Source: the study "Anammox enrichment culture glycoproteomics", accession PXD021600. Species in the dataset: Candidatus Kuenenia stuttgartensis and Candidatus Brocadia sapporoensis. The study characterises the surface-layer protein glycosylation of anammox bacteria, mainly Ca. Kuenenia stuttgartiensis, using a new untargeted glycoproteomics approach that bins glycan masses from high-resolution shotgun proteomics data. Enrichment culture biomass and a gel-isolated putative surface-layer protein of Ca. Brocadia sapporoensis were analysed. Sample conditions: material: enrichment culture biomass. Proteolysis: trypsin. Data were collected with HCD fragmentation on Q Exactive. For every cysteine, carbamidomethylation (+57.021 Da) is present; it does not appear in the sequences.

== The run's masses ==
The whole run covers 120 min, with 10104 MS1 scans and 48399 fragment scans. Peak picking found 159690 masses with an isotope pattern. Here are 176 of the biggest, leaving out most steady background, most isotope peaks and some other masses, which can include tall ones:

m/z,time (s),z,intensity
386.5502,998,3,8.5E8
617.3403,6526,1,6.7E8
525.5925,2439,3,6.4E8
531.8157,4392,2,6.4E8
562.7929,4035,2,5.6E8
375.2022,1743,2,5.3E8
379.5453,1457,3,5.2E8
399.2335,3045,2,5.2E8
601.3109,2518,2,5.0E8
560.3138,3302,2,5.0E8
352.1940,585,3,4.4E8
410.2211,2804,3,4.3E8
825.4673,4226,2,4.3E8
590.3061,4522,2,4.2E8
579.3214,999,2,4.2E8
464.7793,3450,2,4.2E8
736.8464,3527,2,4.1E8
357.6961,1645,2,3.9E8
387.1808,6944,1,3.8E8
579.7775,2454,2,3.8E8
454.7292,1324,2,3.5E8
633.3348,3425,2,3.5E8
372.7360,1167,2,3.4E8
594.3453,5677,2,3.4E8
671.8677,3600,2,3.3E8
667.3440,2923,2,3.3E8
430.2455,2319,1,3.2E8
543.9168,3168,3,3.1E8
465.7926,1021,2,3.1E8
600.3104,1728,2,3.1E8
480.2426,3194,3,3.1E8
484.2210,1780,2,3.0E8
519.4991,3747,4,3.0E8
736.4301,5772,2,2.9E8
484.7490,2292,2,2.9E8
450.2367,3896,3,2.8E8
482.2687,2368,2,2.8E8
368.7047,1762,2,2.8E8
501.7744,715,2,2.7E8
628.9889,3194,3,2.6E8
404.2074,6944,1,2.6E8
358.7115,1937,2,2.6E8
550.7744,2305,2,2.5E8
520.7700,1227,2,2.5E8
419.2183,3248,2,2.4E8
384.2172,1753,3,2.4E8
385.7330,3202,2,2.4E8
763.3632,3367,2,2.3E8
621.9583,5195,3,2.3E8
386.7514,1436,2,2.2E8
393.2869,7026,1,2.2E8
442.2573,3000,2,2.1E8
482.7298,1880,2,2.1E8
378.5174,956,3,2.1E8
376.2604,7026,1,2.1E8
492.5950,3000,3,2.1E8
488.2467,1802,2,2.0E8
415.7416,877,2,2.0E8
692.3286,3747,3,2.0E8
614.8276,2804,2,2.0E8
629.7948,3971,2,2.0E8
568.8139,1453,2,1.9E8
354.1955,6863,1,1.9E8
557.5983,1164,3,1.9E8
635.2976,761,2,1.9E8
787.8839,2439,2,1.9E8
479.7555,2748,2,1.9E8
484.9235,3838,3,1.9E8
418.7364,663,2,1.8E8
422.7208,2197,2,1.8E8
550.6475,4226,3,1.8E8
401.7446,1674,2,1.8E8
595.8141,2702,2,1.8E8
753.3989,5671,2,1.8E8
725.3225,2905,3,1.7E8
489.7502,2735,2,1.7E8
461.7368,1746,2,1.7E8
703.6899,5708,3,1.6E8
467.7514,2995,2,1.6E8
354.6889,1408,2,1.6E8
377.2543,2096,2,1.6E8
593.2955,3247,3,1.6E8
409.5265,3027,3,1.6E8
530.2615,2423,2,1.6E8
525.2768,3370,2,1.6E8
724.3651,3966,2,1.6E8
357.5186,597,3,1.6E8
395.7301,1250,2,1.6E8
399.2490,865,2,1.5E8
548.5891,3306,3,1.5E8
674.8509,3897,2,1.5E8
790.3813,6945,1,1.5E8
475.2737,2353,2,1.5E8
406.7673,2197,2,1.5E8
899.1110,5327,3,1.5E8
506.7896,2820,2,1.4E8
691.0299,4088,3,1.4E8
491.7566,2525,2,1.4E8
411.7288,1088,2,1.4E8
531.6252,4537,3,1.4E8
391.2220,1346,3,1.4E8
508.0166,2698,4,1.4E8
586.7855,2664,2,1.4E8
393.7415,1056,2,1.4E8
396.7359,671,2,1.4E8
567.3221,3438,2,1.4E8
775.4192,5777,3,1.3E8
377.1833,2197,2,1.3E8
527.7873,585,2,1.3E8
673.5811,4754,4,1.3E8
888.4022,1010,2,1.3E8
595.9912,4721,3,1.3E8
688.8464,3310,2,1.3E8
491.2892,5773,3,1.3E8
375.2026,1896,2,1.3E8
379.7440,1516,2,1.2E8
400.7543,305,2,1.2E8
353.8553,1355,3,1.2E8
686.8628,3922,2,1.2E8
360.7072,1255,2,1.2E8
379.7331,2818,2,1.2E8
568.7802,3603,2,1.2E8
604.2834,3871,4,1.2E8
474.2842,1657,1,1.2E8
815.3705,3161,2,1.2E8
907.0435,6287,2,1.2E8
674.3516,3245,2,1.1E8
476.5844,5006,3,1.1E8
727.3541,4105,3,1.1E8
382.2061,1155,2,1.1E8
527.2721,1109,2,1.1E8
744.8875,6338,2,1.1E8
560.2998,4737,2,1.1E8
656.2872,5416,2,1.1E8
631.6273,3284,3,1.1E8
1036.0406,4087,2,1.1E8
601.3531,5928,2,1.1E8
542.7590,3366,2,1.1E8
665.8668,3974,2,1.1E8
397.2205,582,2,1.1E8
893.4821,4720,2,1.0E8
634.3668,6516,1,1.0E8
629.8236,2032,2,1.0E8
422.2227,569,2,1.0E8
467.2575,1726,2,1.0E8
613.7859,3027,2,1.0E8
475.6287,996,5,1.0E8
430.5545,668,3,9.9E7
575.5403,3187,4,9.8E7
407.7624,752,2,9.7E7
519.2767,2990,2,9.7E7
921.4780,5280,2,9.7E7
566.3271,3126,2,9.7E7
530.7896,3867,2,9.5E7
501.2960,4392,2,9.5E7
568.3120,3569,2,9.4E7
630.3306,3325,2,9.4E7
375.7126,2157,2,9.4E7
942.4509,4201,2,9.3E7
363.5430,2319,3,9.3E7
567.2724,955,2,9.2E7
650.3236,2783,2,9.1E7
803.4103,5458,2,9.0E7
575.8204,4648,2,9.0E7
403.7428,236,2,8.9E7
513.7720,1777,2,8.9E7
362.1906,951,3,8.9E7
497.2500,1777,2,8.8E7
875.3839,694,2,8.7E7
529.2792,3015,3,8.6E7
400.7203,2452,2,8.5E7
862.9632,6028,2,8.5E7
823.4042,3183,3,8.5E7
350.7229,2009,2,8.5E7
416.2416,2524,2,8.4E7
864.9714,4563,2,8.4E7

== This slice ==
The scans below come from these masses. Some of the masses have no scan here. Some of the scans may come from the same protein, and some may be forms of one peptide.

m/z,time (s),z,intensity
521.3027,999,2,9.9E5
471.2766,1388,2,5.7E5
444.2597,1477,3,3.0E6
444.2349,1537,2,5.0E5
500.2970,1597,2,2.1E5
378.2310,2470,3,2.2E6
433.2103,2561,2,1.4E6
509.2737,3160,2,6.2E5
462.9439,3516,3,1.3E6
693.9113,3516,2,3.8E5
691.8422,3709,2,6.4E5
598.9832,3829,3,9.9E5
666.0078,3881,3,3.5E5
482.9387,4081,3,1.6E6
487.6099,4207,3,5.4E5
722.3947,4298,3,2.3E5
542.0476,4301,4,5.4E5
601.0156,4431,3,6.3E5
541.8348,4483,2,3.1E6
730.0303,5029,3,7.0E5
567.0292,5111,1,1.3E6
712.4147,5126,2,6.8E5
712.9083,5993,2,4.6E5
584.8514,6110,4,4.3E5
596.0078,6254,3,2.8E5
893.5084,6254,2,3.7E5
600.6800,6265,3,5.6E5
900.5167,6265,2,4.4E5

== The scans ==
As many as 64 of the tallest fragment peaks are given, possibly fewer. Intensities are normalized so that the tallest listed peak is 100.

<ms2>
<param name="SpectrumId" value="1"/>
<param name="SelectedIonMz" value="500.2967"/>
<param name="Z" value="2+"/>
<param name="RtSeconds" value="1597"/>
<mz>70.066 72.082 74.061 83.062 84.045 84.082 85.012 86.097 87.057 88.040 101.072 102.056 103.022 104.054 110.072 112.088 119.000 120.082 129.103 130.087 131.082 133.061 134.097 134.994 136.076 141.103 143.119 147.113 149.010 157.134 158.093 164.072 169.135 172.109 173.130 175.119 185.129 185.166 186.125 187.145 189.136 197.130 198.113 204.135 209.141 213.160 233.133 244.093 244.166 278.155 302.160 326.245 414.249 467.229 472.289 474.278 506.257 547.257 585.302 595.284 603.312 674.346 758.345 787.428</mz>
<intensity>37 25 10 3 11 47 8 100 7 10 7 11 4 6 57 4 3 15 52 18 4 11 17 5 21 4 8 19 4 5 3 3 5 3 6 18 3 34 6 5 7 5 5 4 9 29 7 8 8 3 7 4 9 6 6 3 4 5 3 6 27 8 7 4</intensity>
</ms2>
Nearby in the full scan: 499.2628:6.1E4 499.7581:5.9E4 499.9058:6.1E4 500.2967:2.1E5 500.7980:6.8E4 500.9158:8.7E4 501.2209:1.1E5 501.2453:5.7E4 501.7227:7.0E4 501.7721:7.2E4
Proposed sequence: IVLAPGGSTGK
ID confidence: 99%
From: DZANK-type domain-containing protein (kustd2007, Q1Q089, Kuenenia stuttgartiensis)
Labelled peaks: 86.097 = imm(L/I), 129.103 = y1-18, 84.082 = imm(K-17), 70.066 = imm(P), 185.166 = a2, 213.160 = b2, 603.312 = y7, 72.082 = imm(V), 147.113 = y1, 130.087 = y1-17, 74.061 = imm(T), 674.346 = y8, 302.160 = y7(2+), 186.125 = y2-18, 157.134 = int(LA-28), 787.428 = y9, 506.257 = y6, 326.245 = b3, 204.135 = y2, 585.302 = y7-18, 185.129 = int(LA)

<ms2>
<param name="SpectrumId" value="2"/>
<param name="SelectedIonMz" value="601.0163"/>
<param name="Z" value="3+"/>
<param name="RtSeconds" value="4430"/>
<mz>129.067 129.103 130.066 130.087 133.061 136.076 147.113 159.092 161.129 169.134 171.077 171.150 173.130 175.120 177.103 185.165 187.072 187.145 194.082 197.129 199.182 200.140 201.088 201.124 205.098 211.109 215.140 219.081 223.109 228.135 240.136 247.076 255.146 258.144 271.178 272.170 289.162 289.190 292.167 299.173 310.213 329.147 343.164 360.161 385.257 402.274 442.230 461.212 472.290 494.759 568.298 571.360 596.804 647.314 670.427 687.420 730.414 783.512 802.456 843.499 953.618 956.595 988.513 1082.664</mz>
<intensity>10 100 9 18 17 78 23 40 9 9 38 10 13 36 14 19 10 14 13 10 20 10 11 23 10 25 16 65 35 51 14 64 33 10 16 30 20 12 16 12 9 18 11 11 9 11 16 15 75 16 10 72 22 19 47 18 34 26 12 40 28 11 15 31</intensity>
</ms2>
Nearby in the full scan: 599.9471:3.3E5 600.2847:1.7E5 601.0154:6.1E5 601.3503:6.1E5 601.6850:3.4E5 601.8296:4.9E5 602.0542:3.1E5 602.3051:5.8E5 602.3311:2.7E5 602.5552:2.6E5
Proposed sequence: VQAEYKEGLLVVSLPR
ID confidence: 99%
From: Putative small heat shock protein (hsp21, Q1Q6Q1, Kuenenia stuttgartiensis)
Labelled peaks: 136.076 = imm(Y), 472.290 = y4, 571.360 = y5, 228.135 = b2, 670.427 = y6, 175.120 = y1, 255.146 = y2-17, 1082.664 = y10, 272.170 = y2, 953.618 = y9, 783.512 = y7, 211.109 = b2-17, 329.147 = int(QAE), 687.420 = y12(2+), 271.178 = a3, 299.173 = b3, 200.140 = a2, 385.257 = y3

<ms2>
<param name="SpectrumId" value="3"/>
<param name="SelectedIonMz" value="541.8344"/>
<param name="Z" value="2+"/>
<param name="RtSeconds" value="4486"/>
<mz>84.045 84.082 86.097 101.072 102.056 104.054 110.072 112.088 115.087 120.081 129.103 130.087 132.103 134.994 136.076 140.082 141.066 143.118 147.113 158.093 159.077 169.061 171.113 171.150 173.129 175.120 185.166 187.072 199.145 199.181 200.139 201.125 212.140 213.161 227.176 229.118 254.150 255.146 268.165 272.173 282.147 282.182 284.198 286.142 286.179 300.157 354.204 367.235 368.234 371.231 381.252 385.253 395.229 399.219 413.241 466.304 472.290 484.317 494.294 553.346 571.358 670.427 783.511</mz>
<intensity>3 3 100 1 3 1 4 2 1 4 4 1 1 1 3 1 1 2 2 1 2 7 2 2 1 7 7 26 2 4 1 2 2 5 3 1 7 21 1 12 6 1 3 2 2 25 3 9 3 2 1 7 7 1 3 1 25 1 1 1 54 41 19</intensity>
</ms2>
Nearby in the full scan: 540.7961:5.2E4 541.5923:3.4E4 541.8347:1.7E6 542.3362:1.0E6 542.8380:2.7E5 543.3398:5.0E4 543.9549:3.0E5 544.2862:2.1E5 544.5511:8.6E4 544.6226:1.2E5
Relative to scan 2, the neutral mass is about 718.37 Da lighter. Shared peaks include that scan's y1, y2, y3, y4, y5, y6 and y7.
Proposed sequence: EGLLVVSLPR
ID confidence: 99%
From: Putative small heat shock protein (hsp21, Q1Q6Q1, Kuenenia stuttgartiensis)
Labelled peaks: 86.097 = imm(L/I), 571.358 = y5, 670.427 = y6, 187.072 = b2, 472.290 = y4, 300.157 = b3, 255.146 = y2-17, 783.511 = y7, 272.173 = y2, 185.166 = int(LV-28), 395.229 = b4-18, 169.061 = b2-18, 385.253 = y3, 175.120 = y1, 282.147 = b3-18, 213.161 = int(LV), 199.181 = int(LL-28), 227.176 = int(LL), 102.056 = a1, 284.198 = int(GLL), 413.241 = b4, 84.045 = imm(E-18), 368.234 = y3-17, 143.118 = int(GL-28), 171.150 = int(VV-28), 159.077 = a2, 199.145 = int(VV), 112.088 = imm(R-17), 171.113 = int(GL), 201.125 = int(SL), 286.179 = int(VVS), 268.165 = int(VVS-18), 553.346 = y5-18, 158.093 = y1-17, 173.129 = int(SL-28), 494.294 = b5-18

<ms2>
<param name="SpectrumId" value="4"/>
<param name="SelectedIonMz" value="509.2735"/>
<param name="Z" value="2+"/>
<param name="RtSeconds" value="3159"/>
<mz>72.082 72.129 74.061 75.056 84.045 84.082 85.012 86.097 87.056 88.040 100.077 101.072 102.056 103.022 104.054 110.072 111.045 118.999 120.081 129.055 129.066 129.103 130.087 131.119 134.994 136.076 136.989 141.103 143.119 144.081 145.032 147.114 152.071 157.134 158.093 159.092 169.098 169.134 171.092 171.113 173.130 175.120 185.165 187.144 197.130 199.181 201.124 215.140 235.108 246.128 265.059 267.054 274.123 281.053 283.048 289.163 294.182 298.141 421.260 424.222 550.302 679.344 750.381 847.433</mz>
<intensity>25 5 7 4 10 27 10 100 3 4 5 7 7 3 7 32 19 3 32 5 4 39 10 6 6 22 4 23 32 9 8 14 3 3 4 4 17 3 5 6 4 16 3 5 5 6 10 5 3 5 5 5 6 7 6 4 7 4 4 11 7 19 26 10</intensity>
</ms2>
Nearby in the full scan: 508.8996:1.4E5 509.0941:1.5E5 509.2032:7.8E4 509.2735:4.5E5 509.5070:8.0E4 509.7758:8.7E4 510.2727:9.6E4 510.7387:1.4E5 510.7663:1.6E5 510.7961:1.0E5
Proposed sequence: GIPAEEVFR
ID confidence: 95%
From: Addiction module component (KsCSTR_08180, Q1PZC1, Kuenenia stuttgartiensis)
Labelled peaks: 86.097 = imm(L/I), 120.081 = imm(F), 143.119 = a2, 750.381 = y6, 72.082 = imm(V), 141.103 = int(PA-28), 679.344 = y5, 169.098 = int(PA), 175.120 = y1, 424.222 = y7(2+), 847.433 = y7, 84.045 = imm(E-18), 550.302 = y4, 102.056 = imm(E), 171.113 = b2, 421.260 = y3, 158.093 = y1-17, 298.141 = int(PAE)

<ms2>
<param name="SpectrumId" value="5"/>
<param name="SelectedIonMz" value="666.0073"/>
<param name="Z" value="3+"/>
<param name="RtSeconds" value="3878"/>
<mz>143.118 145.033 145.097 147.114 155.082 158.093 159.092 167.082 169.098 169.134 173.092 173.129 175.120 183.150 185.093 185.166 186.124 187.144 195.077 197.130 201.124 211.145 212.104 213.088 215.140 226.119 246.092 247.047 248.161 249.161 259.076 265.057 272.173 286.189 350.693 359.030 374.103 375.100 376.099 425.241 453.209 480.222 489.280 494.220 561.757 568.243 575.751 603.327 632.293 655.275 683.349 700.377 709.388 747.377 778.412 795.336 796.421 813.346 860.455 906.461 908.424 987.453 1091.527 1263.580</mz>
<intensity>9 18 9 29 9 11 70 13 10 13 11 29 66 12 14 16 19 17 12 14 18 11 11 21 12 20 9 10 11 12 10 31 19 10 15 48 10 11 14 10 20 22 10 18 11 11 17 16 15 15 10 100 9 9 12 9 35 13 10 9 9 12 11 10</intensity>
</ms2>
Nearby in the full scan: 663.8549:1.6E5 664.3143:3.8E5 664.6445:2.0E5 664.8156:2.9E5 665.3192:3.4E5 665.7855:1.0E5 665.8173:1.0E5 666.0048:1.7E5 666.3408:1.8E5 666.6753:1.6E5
Proposed sequence: EGGKPVIDPDTWPNSGIGR picked at isotope +1
ID confidence: 90%
From: Cytochrome c-552/4 domain-containing protein (hao_1, A0A2C9CFB6, Kuenenia stuttgartiensis)
Labelled peaks: 700.377 = y7, 159.092 = imm(W), 175.120 = y1, 796.421 = b8, 226.119 = b5-18(2+), 603.327 = y6, 350.693 = y7(2+), 778.412 = b8-18, 158.093 = y1-17, 489.280 = y5, 683.349 = y7-17, 425.241 = int(PVID)

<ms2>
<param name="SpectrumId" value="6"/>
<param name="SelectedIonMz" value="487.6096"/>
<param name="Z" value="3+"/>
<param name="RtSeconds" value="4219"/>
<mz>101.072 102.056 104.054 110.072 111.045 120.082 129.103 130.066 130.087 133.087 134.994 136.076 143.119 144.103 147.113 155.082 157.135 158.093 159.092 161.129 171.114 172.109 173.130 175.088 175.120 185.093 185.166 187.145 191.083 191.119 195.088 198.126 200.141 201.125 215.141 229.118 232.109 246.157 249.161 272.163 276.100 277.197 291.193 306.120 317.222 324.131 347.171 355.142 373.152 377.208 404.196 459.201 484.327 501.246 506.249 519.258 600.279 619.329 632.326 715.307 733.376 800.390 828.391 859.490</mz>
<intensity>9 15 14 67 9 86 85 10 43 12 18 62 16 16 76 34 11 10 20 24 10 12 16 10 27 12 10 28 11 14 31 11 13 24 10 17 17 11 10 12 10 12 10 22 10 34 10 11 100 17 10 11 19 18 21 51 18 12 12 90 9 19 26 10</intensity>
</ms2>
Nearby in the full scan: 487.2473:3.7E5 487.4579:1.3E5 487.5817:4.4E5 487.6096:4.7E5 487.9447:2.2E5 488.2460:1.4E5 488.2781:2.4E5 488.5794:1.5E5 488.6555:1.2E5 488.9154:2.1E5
Proposed sequence: TLRLPFNIESE[Methyl]K
ID confidence: 90%
From: Putative small heat shock protein (hsp21, Q1Q6Q1, Kuenenia stuttgartiensis)
Labelled peaks: 120.082 = imm(F), 129.103 = y1-18, 147.113 = y1, 130.087 = y1-17, 187.145 = a2, 506.249 = y4, 484.327 = b4, 377.208 = y3, 102.056 = imm(E), 272.163 = y2-18, 619.329 = y5, 291.193 = b5(2+), 215.141 = b2, 733.376 = y6

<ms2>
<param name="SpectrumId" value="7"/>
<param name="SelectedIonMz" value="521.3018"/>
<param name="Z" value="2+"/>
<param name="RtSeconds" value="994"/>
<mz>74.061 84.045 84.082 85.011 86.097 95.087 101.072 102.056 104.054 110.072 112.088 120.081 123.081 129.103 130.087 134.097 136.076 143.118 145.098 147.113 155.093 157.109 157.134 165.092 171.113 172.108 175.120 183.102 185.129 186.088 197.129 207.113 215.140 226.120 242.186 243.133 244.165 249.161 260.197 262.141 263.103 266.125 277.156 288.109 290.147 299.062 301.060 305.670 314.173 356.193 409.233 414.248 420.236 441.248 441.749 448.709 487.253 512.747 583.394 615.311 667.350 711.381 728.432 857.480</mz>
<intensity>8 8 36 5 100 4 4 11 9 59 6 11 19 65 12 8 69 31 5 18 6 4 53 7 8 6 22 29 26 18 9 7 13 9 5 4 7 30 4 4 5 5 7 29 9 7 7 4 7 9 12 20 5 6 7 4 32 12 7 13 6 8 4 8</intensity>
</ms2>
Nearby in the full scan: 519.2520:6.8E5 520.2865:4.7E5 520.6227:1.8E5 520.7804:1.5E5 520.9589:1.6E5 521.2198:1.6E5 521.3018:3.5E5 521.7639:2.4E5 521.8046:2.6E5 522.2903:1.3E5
Proposed sequence: ALELKPQDK
ID confidence: 98%
From: Addiction module component (KsCSTR_08180, Q1PZC1, Kuenenia stuttgartiensis)
Labelled peaks: 86.097 = imm(L/I), 129.103 = y1-18, 157.134 = a2, 84.082 = imm(K-17), 487.253 = y4, 185.129 = b2, 147.113 = y1, 130.087 = y1-17, 102.056 = imm(E), 84.045 = imm(E-18), 857.480 = y7, 314.173 = b3, 420.236 = y7-18(2+), 101.072 = imm(Q), 262.141 = y2, 728.432 = y6

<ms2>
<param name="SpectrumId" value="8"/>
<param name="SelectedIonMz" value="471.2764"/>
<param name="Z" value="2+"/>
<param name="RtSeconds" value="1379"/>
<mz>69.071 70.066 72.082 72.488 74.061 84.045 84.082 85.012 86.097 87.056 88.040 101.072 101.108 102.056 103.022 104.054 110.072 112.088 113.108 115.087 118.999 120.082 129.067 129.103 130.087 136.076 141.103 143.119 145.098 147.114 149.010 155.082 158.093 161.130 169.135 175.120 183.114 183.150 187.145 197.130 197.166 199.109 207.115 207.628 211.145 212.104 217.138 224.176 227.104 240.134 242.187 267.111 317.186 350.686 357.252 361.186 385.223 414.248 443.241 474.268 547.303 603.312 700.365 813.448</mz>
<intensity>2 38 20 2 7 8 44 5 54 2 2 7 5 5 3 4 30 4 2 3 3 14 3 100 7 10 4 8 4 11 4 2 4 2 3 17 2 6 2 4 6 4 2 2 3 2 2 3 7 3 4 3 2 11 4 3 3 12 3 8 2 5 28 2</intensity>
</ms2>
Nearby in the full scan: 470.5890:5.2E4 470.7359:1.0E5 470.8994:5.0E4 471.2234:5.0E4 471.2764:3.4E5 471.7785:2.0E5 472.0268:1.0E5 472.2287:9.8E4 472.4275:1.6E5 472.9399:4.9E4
Proposed sequence: KLPEIGER
ID confidence: 99%
From: Cytochrome c-552/4 domain-containing protein (hao_1, A0A2C9CFB6, Kuenenia stuttgartiensis)
Labelled peaks: 86.097 = imm(L/I), 84.082 = imm(K-17), 70.066 = imm(P), 700.365 = y6, 175.120 = y1, 350.686 = y6(2+), 474.268 = y4, 84.045 = imm(E-18), 603.312 = y5, 102.056 = imm(E), 101.108 = a1, 112.088 = imm(R-17), 242.187 = b2, 158.093 = y1-17, 224.176 = b2-18, 361.186 = y3, 813.448 = y7

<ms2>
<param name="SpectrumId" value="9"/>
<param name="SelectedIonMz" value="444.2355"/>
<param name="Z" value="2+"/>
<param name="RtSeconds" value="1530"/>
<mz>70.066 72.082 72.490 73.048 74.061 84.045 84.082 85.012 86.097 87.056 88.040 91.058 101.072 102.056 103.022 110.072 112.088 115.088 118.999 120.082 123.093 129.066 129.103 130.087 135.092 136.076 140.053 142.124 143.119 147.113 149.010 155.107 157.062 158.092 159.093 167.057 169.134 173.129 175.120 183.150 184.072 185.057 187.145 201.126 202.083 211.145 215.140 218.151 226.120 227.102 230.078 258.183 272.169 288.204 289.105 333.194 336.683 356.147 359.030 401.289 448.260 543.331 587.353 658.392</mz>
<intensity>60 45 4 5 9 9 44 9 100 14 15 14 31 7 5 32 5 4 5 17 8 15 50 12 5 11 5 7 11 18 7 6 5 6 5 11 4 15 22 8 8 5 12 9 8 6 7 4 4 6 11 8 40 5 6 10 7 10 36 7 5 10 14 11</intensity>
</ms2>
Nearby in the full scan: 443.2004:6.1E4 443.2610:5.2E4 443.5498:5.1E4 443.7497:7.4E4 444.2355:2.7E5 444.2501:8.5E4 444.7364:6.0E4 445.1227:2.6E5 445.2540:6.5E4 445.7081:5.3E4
Proposed sequence: NDAGEILR
ID confidence: 99%
From: Cytochrome c-552/4 domain-containing protein (hao_1, A0A2C9CFB6, Kuenenia stuttgartiensis)
Labelled peaks: 86.097 = imm(L/I), 175.120 = y1, 88.040 = imm(D), 87.056 = a1, 587.353 = y5, 658.392 = y6, 230.078 = b2, 84.045 = imm(E-18), 202.083 = a2, 401.289 = y3, 102.056 = imm(E), 158.092 = y1-17, 288.204 = y2, 112.088 = imm(R-17)

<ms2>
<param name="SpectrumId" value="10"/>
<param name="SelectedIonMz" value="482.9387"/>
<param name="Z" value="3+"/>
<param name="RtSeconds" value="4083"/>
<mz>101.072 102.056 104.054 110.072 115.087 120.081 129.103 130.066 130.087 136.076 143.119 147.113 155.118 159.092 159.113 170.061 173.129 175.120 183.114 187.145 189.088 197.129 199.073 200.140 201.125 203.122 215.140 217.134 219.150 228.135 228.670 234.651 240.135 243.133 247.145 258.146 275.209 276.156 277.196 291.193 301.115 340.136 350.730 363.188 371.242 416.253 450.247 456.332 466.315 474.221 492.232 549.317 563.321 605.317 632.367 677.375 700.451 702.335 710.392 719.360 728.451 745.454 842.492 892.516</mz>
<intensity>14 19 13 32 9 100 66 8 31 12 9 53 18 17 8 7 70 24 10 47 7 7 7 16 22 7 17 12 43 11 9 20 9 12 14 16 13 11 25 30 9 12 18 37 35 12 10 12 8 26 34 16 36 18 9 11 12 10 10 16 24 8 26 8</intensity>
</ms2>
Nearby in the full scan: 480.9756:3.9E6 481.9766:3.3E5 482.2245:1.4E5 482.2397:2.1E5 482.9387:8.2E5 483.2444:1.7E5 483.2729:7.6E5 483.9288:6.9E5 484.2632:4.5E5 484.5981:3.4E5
Relative to scan 6, the neutral mass is about 14.01 Da lighter. Recurring here: scan 6's b2, b5(2+) and y1. Moved by the same mass: that scan's y3 to 363.188, y4 to 492.232, y5 to 605.317, y6 to 719.360.
Proposed sequence: TLRLPFNIESEK
ID confidence: 99%
From: Putative small heat shock protein (hsp21, Q1Q6Q1, Kuenenia stuttgartiensis)
Labelled peaks: 120.081 = imm(F), 129.103 = y1-18, 147.113 = y1, 187.145 = a2, 363.188 = y3, 371.242 = b3, 492.232 = y4, 130.087 = y1-17, 291.193 = b5(2+), 842.492 = b7, 474.221 = y4-18, 728.451 = b6, 102.056 = imm(E), 605.317 = y5, 215.140 = b2, 719.360 = y6, 258.146 = y2-18, 200.140 = int(NI-28), 700.451 = a6, 243.133 = int(IE), 276.156 = y2, 228.135 = int(NI), 702.335 = y6-17, 466.315 = b4-18, 197.129 = b2-18

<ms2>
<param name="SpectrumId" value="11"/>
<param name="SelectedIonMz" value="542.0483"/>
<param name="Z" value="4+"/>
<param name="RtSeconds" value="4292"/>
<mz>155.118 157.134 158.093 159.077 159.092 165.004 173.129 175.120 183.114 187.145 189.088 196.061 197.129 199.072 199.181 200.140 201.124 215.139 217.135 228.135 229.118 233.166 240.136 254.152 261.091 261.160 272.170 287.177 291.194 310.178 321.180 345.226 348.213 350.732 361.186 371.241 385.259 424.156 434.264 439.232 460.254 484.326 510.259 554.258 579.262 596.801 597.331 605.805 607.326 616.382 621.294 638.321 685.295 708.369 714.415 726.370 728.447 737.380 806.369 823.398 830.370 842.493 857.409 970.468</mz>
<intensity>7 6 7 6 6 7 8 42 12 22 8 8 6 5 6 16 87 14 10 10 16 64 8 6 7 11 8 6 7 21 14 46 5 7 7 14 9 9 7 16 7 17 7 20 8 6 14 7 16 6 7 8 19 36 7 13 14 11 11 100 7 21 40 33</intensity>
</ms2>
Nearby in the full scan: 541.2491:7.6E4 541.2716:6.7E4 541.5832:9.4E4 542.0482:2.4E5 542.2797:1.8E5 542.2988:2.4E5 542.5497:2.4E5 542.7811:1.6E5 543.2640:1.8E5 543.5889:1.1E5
Against scan 10, this peptide measures about 718.37 Da heavier. Recurring here: scan 10's b2, b3, b5(2+), b6 and b7.
Proposed sequence: TLRLPFNIESEKVQAEYK
ID confidence: 99%
From: Putative small heat shock protein (hsp21, Q1Q6Q1, Kuenenia stuttgartiensis)
Labelled peaks: 187.145 = a2, 842.493 = b7, 310.178 = y2, 484.326 = b4, 215.139 = b2, 371.241 = b3, 728.447 = b6, 737.380 = y6, 638.321 = y5, 605.805 = y10(2+), 361.186 = y9(3+), 291.194 = b5(2+), 621.294 = y5-17, 510.259 = y4, 197.129 = b2-18, 596.801 = y10-18(2+)

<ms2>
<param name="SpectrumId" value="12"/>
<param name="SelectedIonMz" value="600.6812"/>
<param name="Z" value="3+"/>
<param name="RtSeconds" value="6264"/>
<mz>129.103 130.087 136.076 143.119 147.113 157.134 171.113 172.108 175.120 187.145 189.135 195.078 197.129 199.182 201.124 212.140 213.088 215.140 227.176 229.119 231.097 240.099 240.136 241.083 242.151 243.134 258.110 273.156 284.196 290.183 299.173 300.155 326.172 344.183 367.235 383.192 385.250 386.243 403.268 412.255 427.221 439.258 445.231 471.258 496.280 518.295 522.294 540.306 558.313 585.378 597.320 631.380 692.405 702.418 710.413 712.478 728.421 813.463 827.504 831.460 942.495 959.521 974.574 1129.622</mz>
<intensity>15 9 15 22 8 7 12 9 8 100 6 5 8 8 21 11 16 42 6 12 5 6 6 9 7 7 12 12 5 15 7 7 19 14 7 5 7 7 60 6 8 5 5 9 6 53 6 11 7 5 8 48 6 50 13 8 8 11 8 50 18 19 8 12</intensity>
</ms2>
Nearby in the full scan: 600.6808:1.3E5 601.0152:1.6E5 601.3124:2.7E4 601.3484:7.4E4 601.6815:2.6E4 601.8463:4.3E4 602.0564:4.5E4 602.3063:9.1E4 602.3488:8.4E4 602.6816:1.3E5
Proposed sequence: TLETLLGLQEALDLTR[Methyl]
ID confidence: 90%
From: Putative small heat shock protein (hsp21, Q1Q6Q1, Kuenenia stuttgartiensis)
Labelled peaks: 187.145 = a2, 403.268 = y3, 518.295 = y4, 831.460 = y7, 702.418 = y6, 631.380 = y5, 215.140 = b2, 143.119 = int(LG-28), 201.124 = int(LD-28), 326.172 = b3-18, 959.521 = y8, 942.495 = y8-17, 213.088 = int(ET-18), 290.183 = y2, 344.183 = b3, 710.413 = b7-18, 273.156 = y2-17, 171.113 = int(LG), 229.119 = int(LD), 1129.622 = y10, 258.110 = int(QE), 540.306 = b5-18, 471.258 = y8-18(2+), 172.108 = y1-17, 728.421 = b7, 427.221 = b4-18, 199.182 = int(LL-28), 197.129 = b2-18, 243.134 = int(LE), 300.155 = int(ALD), 558.313 = b5, 242.151 = int(LQ), 386.243 = y3-17, 299.173 = int(GLQ), 240.099 = int(QE-18), 189.135 = y1, 412.255 = int(LGLQ), 227.176 = int(LL), 231.097 = int(ET), 284.196 = int(LLG), 445.231 = b4

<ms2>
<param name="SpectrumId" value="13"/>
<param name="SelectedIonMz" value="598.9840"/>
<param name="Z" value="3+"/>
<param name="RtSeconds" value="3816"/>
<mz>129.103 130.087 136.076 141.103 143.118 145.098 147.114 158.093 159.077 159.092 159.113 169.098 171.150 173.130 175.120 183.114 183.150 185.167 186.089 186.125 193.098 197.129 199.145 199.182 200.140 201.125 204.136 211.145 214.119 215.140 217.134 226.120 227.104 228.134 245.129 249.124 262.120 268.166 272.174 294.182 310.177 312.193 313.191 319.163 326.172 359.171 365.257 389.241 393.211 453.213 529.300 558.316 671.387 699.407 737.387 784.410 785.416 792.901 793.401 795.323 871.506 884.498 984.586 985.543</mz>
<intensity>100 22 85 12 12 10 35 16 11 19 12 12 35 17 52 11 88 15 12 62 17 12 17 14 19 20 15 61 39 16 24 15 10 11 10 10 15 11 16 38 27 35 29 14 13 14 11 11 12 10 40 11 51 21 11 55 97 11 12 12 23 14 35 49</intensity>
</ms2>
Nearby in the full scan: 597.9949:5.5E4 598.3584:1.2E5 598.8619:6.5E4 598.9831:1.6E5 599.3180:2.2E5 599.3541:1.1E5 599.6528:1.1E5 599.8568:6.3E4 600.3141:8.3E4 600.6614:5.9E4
Proposed sequence: LPFNIESEKVQAEYK
ID confidence: 90%
From: Putative small heat shock protein (hsp21, Q1Q6Q1, Kuenenia stuttgartiensis)
Labelled peaks: 129.103 = y1-18, 183.150 = a2, 136.076 = imm(Y), 211.145 = b2, 147.114 = y1, 310.177 = y2, 130.087 = y1-17, 359.171 = int(PFN), 793.401 = y13(2+) 13C, 737.387 = y6, 792.901 = y13(2+)

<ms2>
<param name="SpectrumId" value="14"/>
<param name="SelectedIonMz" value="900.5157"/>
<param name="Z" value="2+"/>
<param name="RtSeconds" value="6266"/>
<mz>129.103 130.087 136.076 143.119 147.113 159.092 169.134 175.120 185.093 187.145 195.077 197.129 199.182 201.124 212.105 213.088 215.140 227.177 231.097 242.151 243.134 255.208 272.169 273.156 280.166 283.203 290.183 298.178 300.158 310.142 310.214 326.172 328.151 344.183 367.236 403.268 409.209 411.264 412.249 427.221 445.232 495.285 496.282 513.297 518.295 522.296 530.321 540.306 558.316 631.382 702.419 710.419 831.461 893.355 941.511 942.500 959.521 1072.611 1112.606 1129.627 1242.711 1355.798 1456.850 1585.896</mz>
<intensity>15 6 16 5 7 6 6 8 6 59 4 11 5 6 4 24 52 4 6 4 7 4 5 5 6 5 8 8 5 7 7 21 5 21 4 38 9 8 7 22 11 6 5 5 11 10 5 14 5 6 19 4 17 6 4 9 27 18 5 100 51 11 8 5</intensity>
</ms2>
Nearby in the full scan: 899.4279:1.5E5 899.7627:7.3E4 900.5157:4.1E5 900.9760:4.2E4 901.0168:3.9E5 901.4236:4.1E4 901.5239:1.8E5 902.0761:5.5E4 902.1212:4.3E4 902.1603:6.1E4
Same neutral mass as scan 12, at another charge and at about the same time. Recurring here: that scan's y2, y3, y4, y5, y6, y7, y8 and y10.
Proposed sequence: TLETLLGLQEALDLTR[Methyl]
ID confidence: 60%
Not ruled out: none of these, probability 40%
From: Putative small heat shock protein (hsp21, Q1Q6Q1, Kuenenia stuttgartiensis), if the peptide is right
Labelled peaks: 1129.627 = y10, 187.145 = a2, 215.140 = b2, 1242.711 = y11, 403.268 = y3, 959.521 = y8, 213.088 = int(ET-18), 427.221 = b4-18, 326.172 = b3-18, 344.183 = b3, 702.419 = y6, 1072.611 = y9, 831.461 = y7, 540.306 = b5-18, 518.295 = y4, 1355.798 = y12, 197.129 = b2-18, 445.232 = b4, 942.500 = y8-17, 1456.850 = y13, 290.183 = y2, 243.134 = int(LE), 231.097 = int(ET), 631.382 = y5, 1585.896 = y14, 272.169 = y2-18, 530.321 = a5, 558.316 = b5, 273.156 = y2-17, 199.182 = int(LL-28), 1112.606 = y10-17, 300.158 = int(ALD), 941.511 = y8-18, 242.151 = int(LQ), 710.419 = b7-18, 227.177 = int(LL)

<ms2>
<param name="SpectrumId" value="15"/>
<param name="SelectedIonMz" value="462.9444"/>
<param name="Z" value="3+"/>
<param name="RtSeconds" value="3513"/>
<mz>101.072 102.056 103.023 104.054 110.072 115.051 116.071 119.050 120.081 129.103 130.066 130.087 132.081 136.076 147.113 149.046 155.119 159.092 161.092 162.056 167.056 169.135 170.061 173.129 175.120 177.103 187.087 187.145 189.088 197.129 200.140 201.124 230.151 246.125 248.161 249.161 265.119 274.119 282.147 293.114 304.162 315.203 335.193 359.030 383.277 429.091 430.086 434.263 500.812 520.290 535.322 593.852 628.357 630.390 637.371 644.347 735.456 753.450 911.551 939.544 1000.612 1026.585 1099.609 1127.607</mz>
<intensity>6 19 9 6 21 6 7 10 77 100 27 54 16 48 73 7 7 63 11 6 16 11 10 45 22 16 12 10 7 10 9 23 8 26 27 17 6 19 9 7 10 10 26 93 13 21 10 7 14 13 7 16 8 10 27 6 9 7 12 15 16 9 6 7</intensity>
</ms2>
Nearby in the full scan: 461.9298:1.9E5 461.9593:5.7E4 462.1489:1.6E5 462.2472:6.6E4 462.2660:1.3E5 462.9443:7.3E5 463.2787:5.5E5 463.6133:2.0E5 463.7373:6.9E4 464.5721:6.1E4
Proposed sequence: ISWTLRPVVSTK
ID confidence: 99%
From: Cytochrome c-552/4 domain-containing protein (hao_1, A0A2C9CFB6, Kuenenia stuttgartiensis)
Labelled peaks: 129.103 = y1-18, 147.113 = y1, 130.087 = y1-17, 173.129 = a2, 637.371 = y11(2+), 248.161 = y2, 335.193 = y3, 201.124 = b2, 1000.612 = y9, 593.852 = y10(2+), 500.812 = y9(2+), 630.390 = y6, 230.151 = y2-18, 628.357 = y11-18(2+), 116.071 = y2-17(2+), 434.263 = y4

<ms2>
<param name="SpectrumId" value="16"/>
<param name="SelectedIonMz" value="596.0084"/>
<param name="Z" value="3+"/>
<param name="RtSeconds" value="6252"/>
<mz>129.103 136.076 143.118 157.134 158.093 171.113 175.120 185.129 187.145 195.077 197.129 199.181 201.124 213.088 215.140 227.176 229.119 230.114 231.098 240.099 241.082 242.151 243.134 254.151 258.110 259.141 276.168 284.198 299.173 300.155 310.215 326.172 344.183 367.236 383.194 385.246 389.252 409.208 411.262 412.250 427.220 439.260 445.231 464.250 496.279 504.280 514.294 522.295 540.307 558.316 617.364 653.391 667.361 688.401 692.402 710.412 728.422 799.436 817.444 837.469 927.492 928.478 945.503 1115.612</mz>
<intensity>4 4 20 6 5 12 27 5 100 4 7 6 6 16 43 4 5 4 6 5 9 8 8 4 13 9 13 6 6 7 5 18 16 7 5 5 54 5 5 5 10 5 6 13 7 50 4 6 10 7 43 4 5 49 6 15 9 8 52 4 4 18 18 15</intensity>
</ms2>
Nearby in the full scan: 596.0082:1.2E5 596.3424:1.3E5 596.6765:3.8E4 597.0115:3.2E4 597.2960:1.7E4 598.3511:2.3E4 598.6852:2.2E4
Compared with scan 12, this peptide measures about 14.02 Da lighter. Recurring here: that scan's b2, b3, b4, b5 and b7. Moved by the same mass: that scan's y1 to 175.120, y2 to 276.168, y3 to 389.252, y4 to 504.280, y5 to 617.364.
Proposed sequence: TLETLLGLQEALDLTR
ID confidence: 99%
From: Putative small heat shock protein (hsp21, Q1Q6Q1, Kuenenia stuttgartiensis)
Labelled peaks: 187.145 = a2, 389.252 = y3, 817.444 = y7, 504.280 = y4, 688.401 = y6, 215.140 = b2, 617.364 = y5, 175.120 = y1, 143.118 = int(LG-28), 928.478 = y8-17, 326.172 = b3-18, 945.503 = y8, 344.183 = b3, 213.088 = int(ET-18), 710.412 = b7-18, 1115.612 = y10, 464.250 = y8-18(2+), 276.168 = y2, 258.110 = int(QE), 171.113 = int(LG), 540.307 = b5-18, 427.220 = b4-18, 259.141 = y2-17, 728.422 = b7, 799.436 = y7-18, 243.134 = int(LE), 242.151 = int(LQ), 558.316 = b5, 197.129 = b2-18, 300.155 = int(ALD), 157.134 = int(AL-28), 445.231 = b4, 201.124 = int(LD-28), 284.198 = int(LLG), 299.173 = int(GLQ), 231.098 = int(ET), 199.181 = int(LL-28), 229.119 = int(LD), 158.093 = y1-17, 240.099 = int(QE-18), 385.246 = int(TLLG), 185.129 = int(AL), 653.391 = b6-18, 230.114 = int(QE-28), 227.176 = int(LL), 927.492 = y8-18

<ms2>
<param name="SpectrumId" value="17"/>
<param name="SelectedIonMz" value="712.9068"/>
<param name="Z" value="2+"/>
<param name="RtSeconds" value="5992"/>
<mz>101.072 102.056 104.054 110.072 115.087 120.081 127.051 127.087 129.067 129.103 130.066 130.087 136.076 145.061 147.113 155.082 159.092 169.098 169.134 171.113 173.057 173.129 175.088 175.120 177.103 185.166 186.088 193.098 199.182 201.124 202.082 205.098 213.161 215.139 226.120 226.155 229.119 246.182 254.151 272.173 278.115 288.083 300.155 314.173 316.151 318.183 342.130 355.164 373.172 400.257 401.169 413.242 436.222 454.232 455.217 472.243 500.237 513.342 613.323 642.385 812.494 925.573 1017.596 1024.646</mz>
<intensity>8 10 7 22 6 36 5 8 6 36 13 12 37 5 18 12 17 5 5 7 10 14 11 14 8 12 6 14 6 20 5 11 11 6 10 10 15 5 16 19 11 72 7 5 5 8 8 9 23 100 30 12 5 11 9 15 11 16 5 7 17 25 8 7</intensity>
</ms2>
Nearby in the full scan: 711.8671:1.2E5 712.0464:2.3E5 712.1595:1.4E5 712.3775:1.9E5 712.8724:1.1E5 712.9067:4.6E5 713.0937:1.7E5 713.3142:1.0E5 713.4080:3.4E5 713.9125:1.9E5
Proposed sequence: N[Deamidated]GDLVLVAELPGVK
ID confidence: 98%
From: Putative small heat shock protein (hsp21, Q1Q6Q1, Kuenenia stuttgartiensis)
Labelled peaks: 400.257 = y4, 288.083 = b3, 129.103 = y1-18, 401.169 = b4, 925.573 = y9, 373.172 = a4, 147.113 = y1, 812.494 = y8, 254.151 = int(PGV), 513.342 = y5, 472.243 = a5, 130.087 = y1-17, 413.242 = int(LVAE), 500.237 = b5, 102.056 = imm(E), 173.057 = b2, 300.155 = int(VAE), 1024.646 = y10, 642.385 = y6, 314.173 = int(AEL), 613.323 = b6, 145.061 = a2, 246.182 = y2

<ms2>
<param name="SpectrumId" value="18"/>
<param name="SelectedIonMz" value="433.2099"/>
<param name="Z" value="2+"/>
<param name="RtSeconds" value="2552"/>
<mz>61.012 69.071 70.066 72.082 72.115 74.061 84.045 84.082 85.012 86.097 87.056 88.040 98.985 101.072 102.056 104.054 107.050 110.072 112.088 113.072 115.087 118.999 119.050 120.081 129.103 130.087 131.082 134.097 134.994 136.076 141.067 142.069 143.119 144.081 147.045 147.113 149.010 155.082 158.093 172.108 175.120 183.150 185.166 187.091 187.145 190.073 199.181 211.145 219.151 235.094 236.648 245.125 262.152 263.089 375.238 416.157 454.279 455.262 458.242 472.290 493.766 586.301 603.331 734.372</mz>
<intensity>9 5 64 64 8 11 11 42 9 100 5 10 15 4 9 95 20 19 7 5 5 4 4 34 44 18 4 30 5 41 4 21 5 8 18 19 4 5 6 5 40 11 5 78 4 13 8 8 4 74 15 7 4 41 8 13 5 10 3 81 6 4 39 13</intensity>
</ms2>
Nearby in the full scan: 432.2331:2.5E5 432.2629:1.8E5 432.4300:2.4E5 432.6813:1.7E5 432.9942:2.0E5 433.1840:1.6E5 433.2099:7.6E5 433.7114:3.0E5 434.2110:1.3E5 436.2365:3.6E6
Proposed sequence: MMMPLSR
ID confidence: 99%
From: Putative small heat shock protein (hsp21, Q1Q6Q1, Kuenenia stuttgartiensis)
Labelled peaks: 86.097 = imm(L/I), 104.054 = imm(M), 472.290 = y4, 235.094 = a2, 70.066 = imm(P), 263.089 = b2, 175.120 = y1, 603.331 = y5, 236.648 = y4(2+), 734.372 = y6, 183.150 = int(PL-28), 455.262 = y4-17, 211.145 = int(PL), 375.238 = y3, 245.125 = y2-17, 112.088 = imm(R-17), 158.093 = y1-17, 454.279 = y4-18, 262.152 = y2, 586.301 = y5-17

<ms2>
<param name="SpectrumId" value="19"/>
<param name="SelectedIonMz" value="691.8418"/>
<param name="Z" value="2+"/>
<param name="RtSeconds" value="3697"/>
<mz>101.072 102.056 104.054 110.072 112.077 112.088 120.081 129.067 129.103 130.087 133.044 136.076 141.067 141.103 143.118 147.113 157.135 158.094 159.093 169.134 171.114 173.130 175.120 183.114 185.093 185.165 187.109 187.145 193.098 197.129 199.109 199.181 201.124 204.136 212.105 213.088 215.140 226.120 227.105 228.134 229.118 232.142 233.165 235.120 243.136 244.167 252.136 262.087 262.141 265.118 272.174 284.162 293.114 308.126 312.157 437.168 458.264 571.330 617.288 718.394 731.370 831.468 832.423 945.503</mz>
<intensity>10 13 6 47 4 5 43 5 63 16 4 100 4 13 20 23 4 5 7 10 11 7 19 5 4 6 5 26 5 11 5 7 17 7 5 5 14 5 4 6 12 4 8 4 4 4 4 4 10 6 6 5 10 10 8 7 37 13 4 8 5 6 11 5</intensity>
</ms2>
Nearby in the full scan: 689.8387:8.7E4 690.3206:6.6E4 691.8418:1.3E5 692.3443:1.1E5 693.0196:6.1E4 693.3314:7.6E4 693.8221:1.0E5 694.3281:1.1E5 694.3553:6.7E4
Proposed sequence: not identified

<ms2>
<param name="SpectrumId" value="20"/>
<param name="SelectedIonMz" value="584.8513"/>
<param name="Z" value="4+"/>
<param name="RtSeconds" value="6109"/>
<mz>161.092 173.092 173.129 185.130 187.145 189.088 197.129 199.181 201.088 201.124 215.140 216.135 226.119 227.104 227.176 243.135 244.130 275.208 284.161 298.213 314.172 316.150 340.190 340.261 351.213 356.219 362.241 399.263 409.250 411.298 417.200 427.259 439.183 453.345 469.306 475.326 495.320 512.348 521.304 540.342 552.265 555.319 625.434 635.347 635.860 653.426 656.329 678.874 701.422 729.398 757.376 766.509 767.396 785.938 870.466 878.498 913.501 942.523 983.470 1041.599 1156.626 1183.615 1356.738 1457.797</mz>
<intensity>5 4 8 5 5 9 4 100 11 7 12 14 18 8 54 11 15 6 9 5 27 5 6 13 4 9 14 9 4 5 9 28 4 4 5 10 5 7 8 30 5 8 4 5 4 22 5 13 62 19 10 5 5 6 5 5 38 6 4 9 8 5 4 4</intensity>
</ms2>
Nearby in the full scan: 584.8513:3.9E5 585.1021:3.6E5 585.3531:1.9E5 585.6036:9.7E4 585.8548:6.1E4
Proposed sequence: IILIEALITSLDKPDPEISKK
ID confidence: 99%
From: Addiction module component (KsCSTR_08180, Q1PZC1, Kuenenia stuttgartiensis)
Labelled peaks: 199.181 = a2, 701.422 = y6, 227.176 = b2, 913.501 = y8, 427.259 = int(LIEA), 314.172 = int(IEA), 653.426 = b6, 729.398 = y13(2+), 244.130 = int(DK), 216.135 = int(SK), 362.241 = y3, 340.261 = b3, 678.874 = y12(2+), 215.140 = int(IT), 243.135 = int(IE), 201.088 = int(EA), 475.326 = y4, 189.088 = int(TS), 356.219 = int(LIE), 1041.599 = y9, 417.200 = int(TSLD), 399.263 = int(ALIT), 555.319 = int(PEISK), 1156.626 = y10, 227.104 = int(PE), 173.129 = int(SL-28), 521.304 = y9(2+), 201.124 = int(SL), 942.523 = y17(2+), 275.208 = y2, 340.190 = int(PEI), 785.938 = y14(2+), 298.213 = int(ALI), 161.092 = int(TS-28), 469.306 = int(ILIE), 766.509 = b7, 185.130 = int(AL), 187.145 = int(IT-28), 552.265 = int(PDPEI), 316.150 = int(SLD), 1356.738 = y12, 1457.797 = y13, 173.092 = int(EA-28), 439.183 = int(PDPE), 453.345 = b4, 625.434 = a6, 197.129 = int(IT-18), 351.213 = y6(2+)

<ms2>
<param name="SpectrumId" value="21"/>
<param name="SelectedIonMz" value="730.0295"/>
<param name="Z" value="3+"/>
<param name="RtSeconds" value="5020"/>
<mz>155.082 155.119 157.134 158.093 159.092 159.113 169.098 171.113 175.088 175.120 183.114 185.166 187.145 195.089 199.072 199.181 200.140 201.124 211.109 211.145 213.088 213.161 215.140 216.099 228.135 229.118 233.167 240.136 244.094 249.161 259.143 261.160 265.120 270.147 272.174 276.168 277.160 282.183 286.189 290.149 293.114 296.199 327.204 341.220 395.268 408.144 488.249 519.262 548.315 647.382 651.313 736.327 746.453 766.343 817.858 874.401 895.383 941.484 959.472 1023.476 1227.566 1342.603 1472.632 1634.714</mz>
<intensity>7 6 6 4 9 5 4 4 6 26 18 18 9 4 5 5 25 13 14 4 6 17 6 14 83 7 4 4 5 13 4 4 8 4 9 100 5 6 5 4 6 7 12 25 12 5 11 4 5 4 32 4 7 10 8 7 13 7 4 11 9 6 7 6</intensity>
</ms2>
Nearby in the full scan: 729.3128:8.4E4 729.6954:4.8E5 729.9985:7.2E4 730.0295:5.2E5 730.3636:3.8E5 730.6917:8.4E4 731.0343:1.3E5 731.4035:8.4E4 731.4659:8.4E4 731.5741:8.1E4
Proposed sequence: INLVIYEDGFKEDYPDTR picked at isotope +1
ID confidence: 99%
From: Cytochrome c-552/4 domain-containing protein (hao_1, A0A2C9CFB6, Kuenenia stuttgartiensis)
Labelled peaks: 276.168 = y2, 228.135 = b2, 651.313 = y5, 175.120 = y1, 341.220 = b3, 200.140 = a2, 185.166 = int(LV-28), 213.161 = int(LV), 211.109 = b2-17, 895.383 = y7, 327.204 = int(NLV), 1023.476 = y8, 488.249 = y4, 766.343 = y6, 1227.566 = y10, 817.858 = y13(2+), 265.120 = int(YE-28), 874.401 = y14(2+), 1634.714 = y13, 293.114 = int(YE), 213.088 = int(PD), 1342.603 = y11, 408.144 = int(YED), 158.093 = y1-17, 736.327 = y12(2+), 259.143 = y2-17

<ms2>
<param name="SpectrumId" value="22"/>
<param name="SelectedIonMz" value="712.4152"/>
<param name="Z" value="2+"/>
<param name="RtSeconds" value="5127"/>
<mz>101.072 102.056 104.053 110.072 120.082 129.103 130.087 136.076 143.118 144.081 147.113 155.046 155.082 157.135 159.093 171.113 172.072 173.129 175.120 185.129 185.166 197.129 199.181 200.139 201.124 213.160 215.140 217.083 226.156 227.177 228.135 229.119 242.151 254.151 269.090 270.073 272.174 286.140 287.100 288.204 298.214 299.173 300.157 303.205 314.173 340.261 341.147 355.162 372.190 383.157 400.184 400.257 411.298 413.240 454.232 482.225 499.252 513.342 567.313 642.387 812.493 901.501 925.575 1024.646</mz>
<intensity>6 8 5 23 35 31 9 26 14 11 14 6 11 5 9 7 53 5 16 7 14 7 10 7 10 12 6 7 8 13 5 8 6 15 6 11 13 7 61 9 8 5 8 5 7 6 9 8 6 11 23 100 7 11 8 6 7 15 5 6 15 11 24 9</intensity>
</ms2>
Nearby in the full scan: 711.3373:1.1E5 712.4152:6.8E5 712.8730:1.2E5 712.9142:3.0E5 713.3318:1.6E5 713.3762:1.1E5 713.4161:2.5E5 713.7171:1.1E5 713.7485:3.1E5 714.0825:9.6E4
Relative to scan 17, this peptide measures about 0.98 Da lighter. Shared peaks include that scan's y1, y4, y5, y6, y8, y9 and y10. Shifted by that mass: that scan's b2 to 172.072, b3 to 287.100, b4 to 400.184, b5 to 499.252.
Proposed sequence: NGDLVLVAELPGVK
ID confidence: 99%
From: Putative small heat shock protein (hsp21, Q1Q6Q1, Kuenenia stuttgartiensis)
Labelled peaks: 400.257 = y4, 287.100 = b3, 172.072 = b2, 129.103 = y1-18, 925.575 = y9, 400.184 = b4, 254.151 = int(PGV), 812.493 = y8, 513.342 = y5, 143.118 = int(VA-28), 185.166 = int(LV-28), 147.113 = y1, 213.160 = int(LV), 155.082 = int(PG), 270.073 = b3-17, 383.157 = b4-17, 413.240 = int(LVAE), 201.124 = int(DL-28), 130.087 = y1-17, 1024.646 = y10, 300.157 = int(VAE), 102.056 = imm(E), 229.119 = int(DL), 171.113 = int(VA), 314.173 = int(AEL), 499.252 = b5, 286.140 = int(GDL), 642.387 = y6, 155.046 = b2-17, 269.090 = b3-18, 482.225 = b5-17, 372.190 = a4, 303.205 = y3

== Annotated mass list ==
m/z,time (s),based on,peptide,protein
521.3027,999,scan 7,ALELKPQDK,Addiction module component (Q1PZC1)
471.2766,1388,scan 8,KLPEIGER,Cytochrome c-552/4 domain-containing protein (A0A2C9CFB6)
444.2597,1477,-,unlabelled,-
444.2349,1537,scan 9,NDAGEILR,Cytochrome c-552/4 domain-containing protein (A0A2C9CFB6)
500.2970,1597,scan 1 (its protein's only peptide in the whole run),IVLAPGGSTGK,DZANK-type domain-containing protein (Q1Q089) (rests on one peptide)
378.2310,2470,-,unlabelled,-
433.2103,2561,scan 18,MMMPLSR,hsp21
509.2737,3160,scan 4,GIPAEEVFR,Addiction module component (Q1PZC1)
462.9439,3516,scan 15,ISWTLRPVVSTK,Cytochrome c-552/4 domain-containing protein (A0A2C9CFB6)
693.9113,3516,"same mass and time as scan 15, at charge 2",ISWTLRPVVSTK,Cytochrome c-552/4 domain-containing protein (A0A2C9CFB6)
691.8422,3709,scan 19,unlabelled,-
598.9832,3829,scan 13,LPFNIESEKVQAEYK,hsp21
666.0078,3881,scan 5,EGGKPVIDPDTWPNSGIGR picked at isotope +1,Cytochrome c-552/4 domain-containing protein (A0A2C9CFB6)
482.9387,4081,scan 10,TLRLPFNIESEK,hsp21
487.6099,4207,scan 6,TLRLPFNIESE[Methyl]K,hsp21
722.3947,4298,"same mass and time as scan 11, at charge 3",TLRLPFNIESEKVQAEYK,hsp21
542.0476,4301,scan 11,TLRLPFNIESEKVQAEYK,hsp21
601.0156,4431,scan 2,VQAEYKEGLLVVSLPR,hsp21
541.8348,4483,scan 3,EGLLVVSLPR,hsp21
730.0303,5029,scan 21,INLVIYEDGFKEDYPDTR picked at isotope +1,Cytochrome c-552/4 domain-containing protein (A0A2C9CFB6)
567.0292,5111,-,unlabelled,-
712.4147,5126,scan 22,NGDLVLVAELPGVK,hsp21
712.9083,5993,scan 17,N[Deamidated]GDLVLVAELPGVK,hsp21
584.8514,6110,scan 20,IILIEALITSLDKPDPEISKK,Addiction module component (Q1PZC1)
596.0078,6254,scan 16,TLETLLGLQEALDLTR,hsp21
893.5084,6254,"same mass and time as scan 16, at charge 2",TLETLLGLQEALDLTR,hsp21
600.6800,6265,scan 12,TLETLLGLQEALDLTR[Methyl],hsp21
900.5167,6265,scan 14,TLETLLGLQEALDLTR[Methyl] (uncertain),"hsp21, if the peptide is right"

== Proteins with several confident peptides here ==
- Scans 2, 3, 6, 10, 11, 12, 13, 16, 17, 18 and 22: 8 peptides of Putative small heat shock protein (hsp21, Q1Q6Q1, Kuenenia stuttgartiensis). These scans cover residues 1-23, 47-60 and 102-129 of its 141 residues. Scan 14 may belong here too.
- Scans 4, 7 and 20: 3 peptides of Addiction module component (KsCSTR_08180, Q1PZC1, Kuenenia stuttgartiensis). These scans cover residues 11-40 and 59-67 of its 67 residues.
- Scans 5, 8, 9, 15 and 21: 5 peptides of Cytochrome c-552/4 domain-containing protein (hao_1, A0A2C9CFB6, Kuenenia stuttgartiensis). These scans cover residues 192-218 and 325-362 of its 554 residues.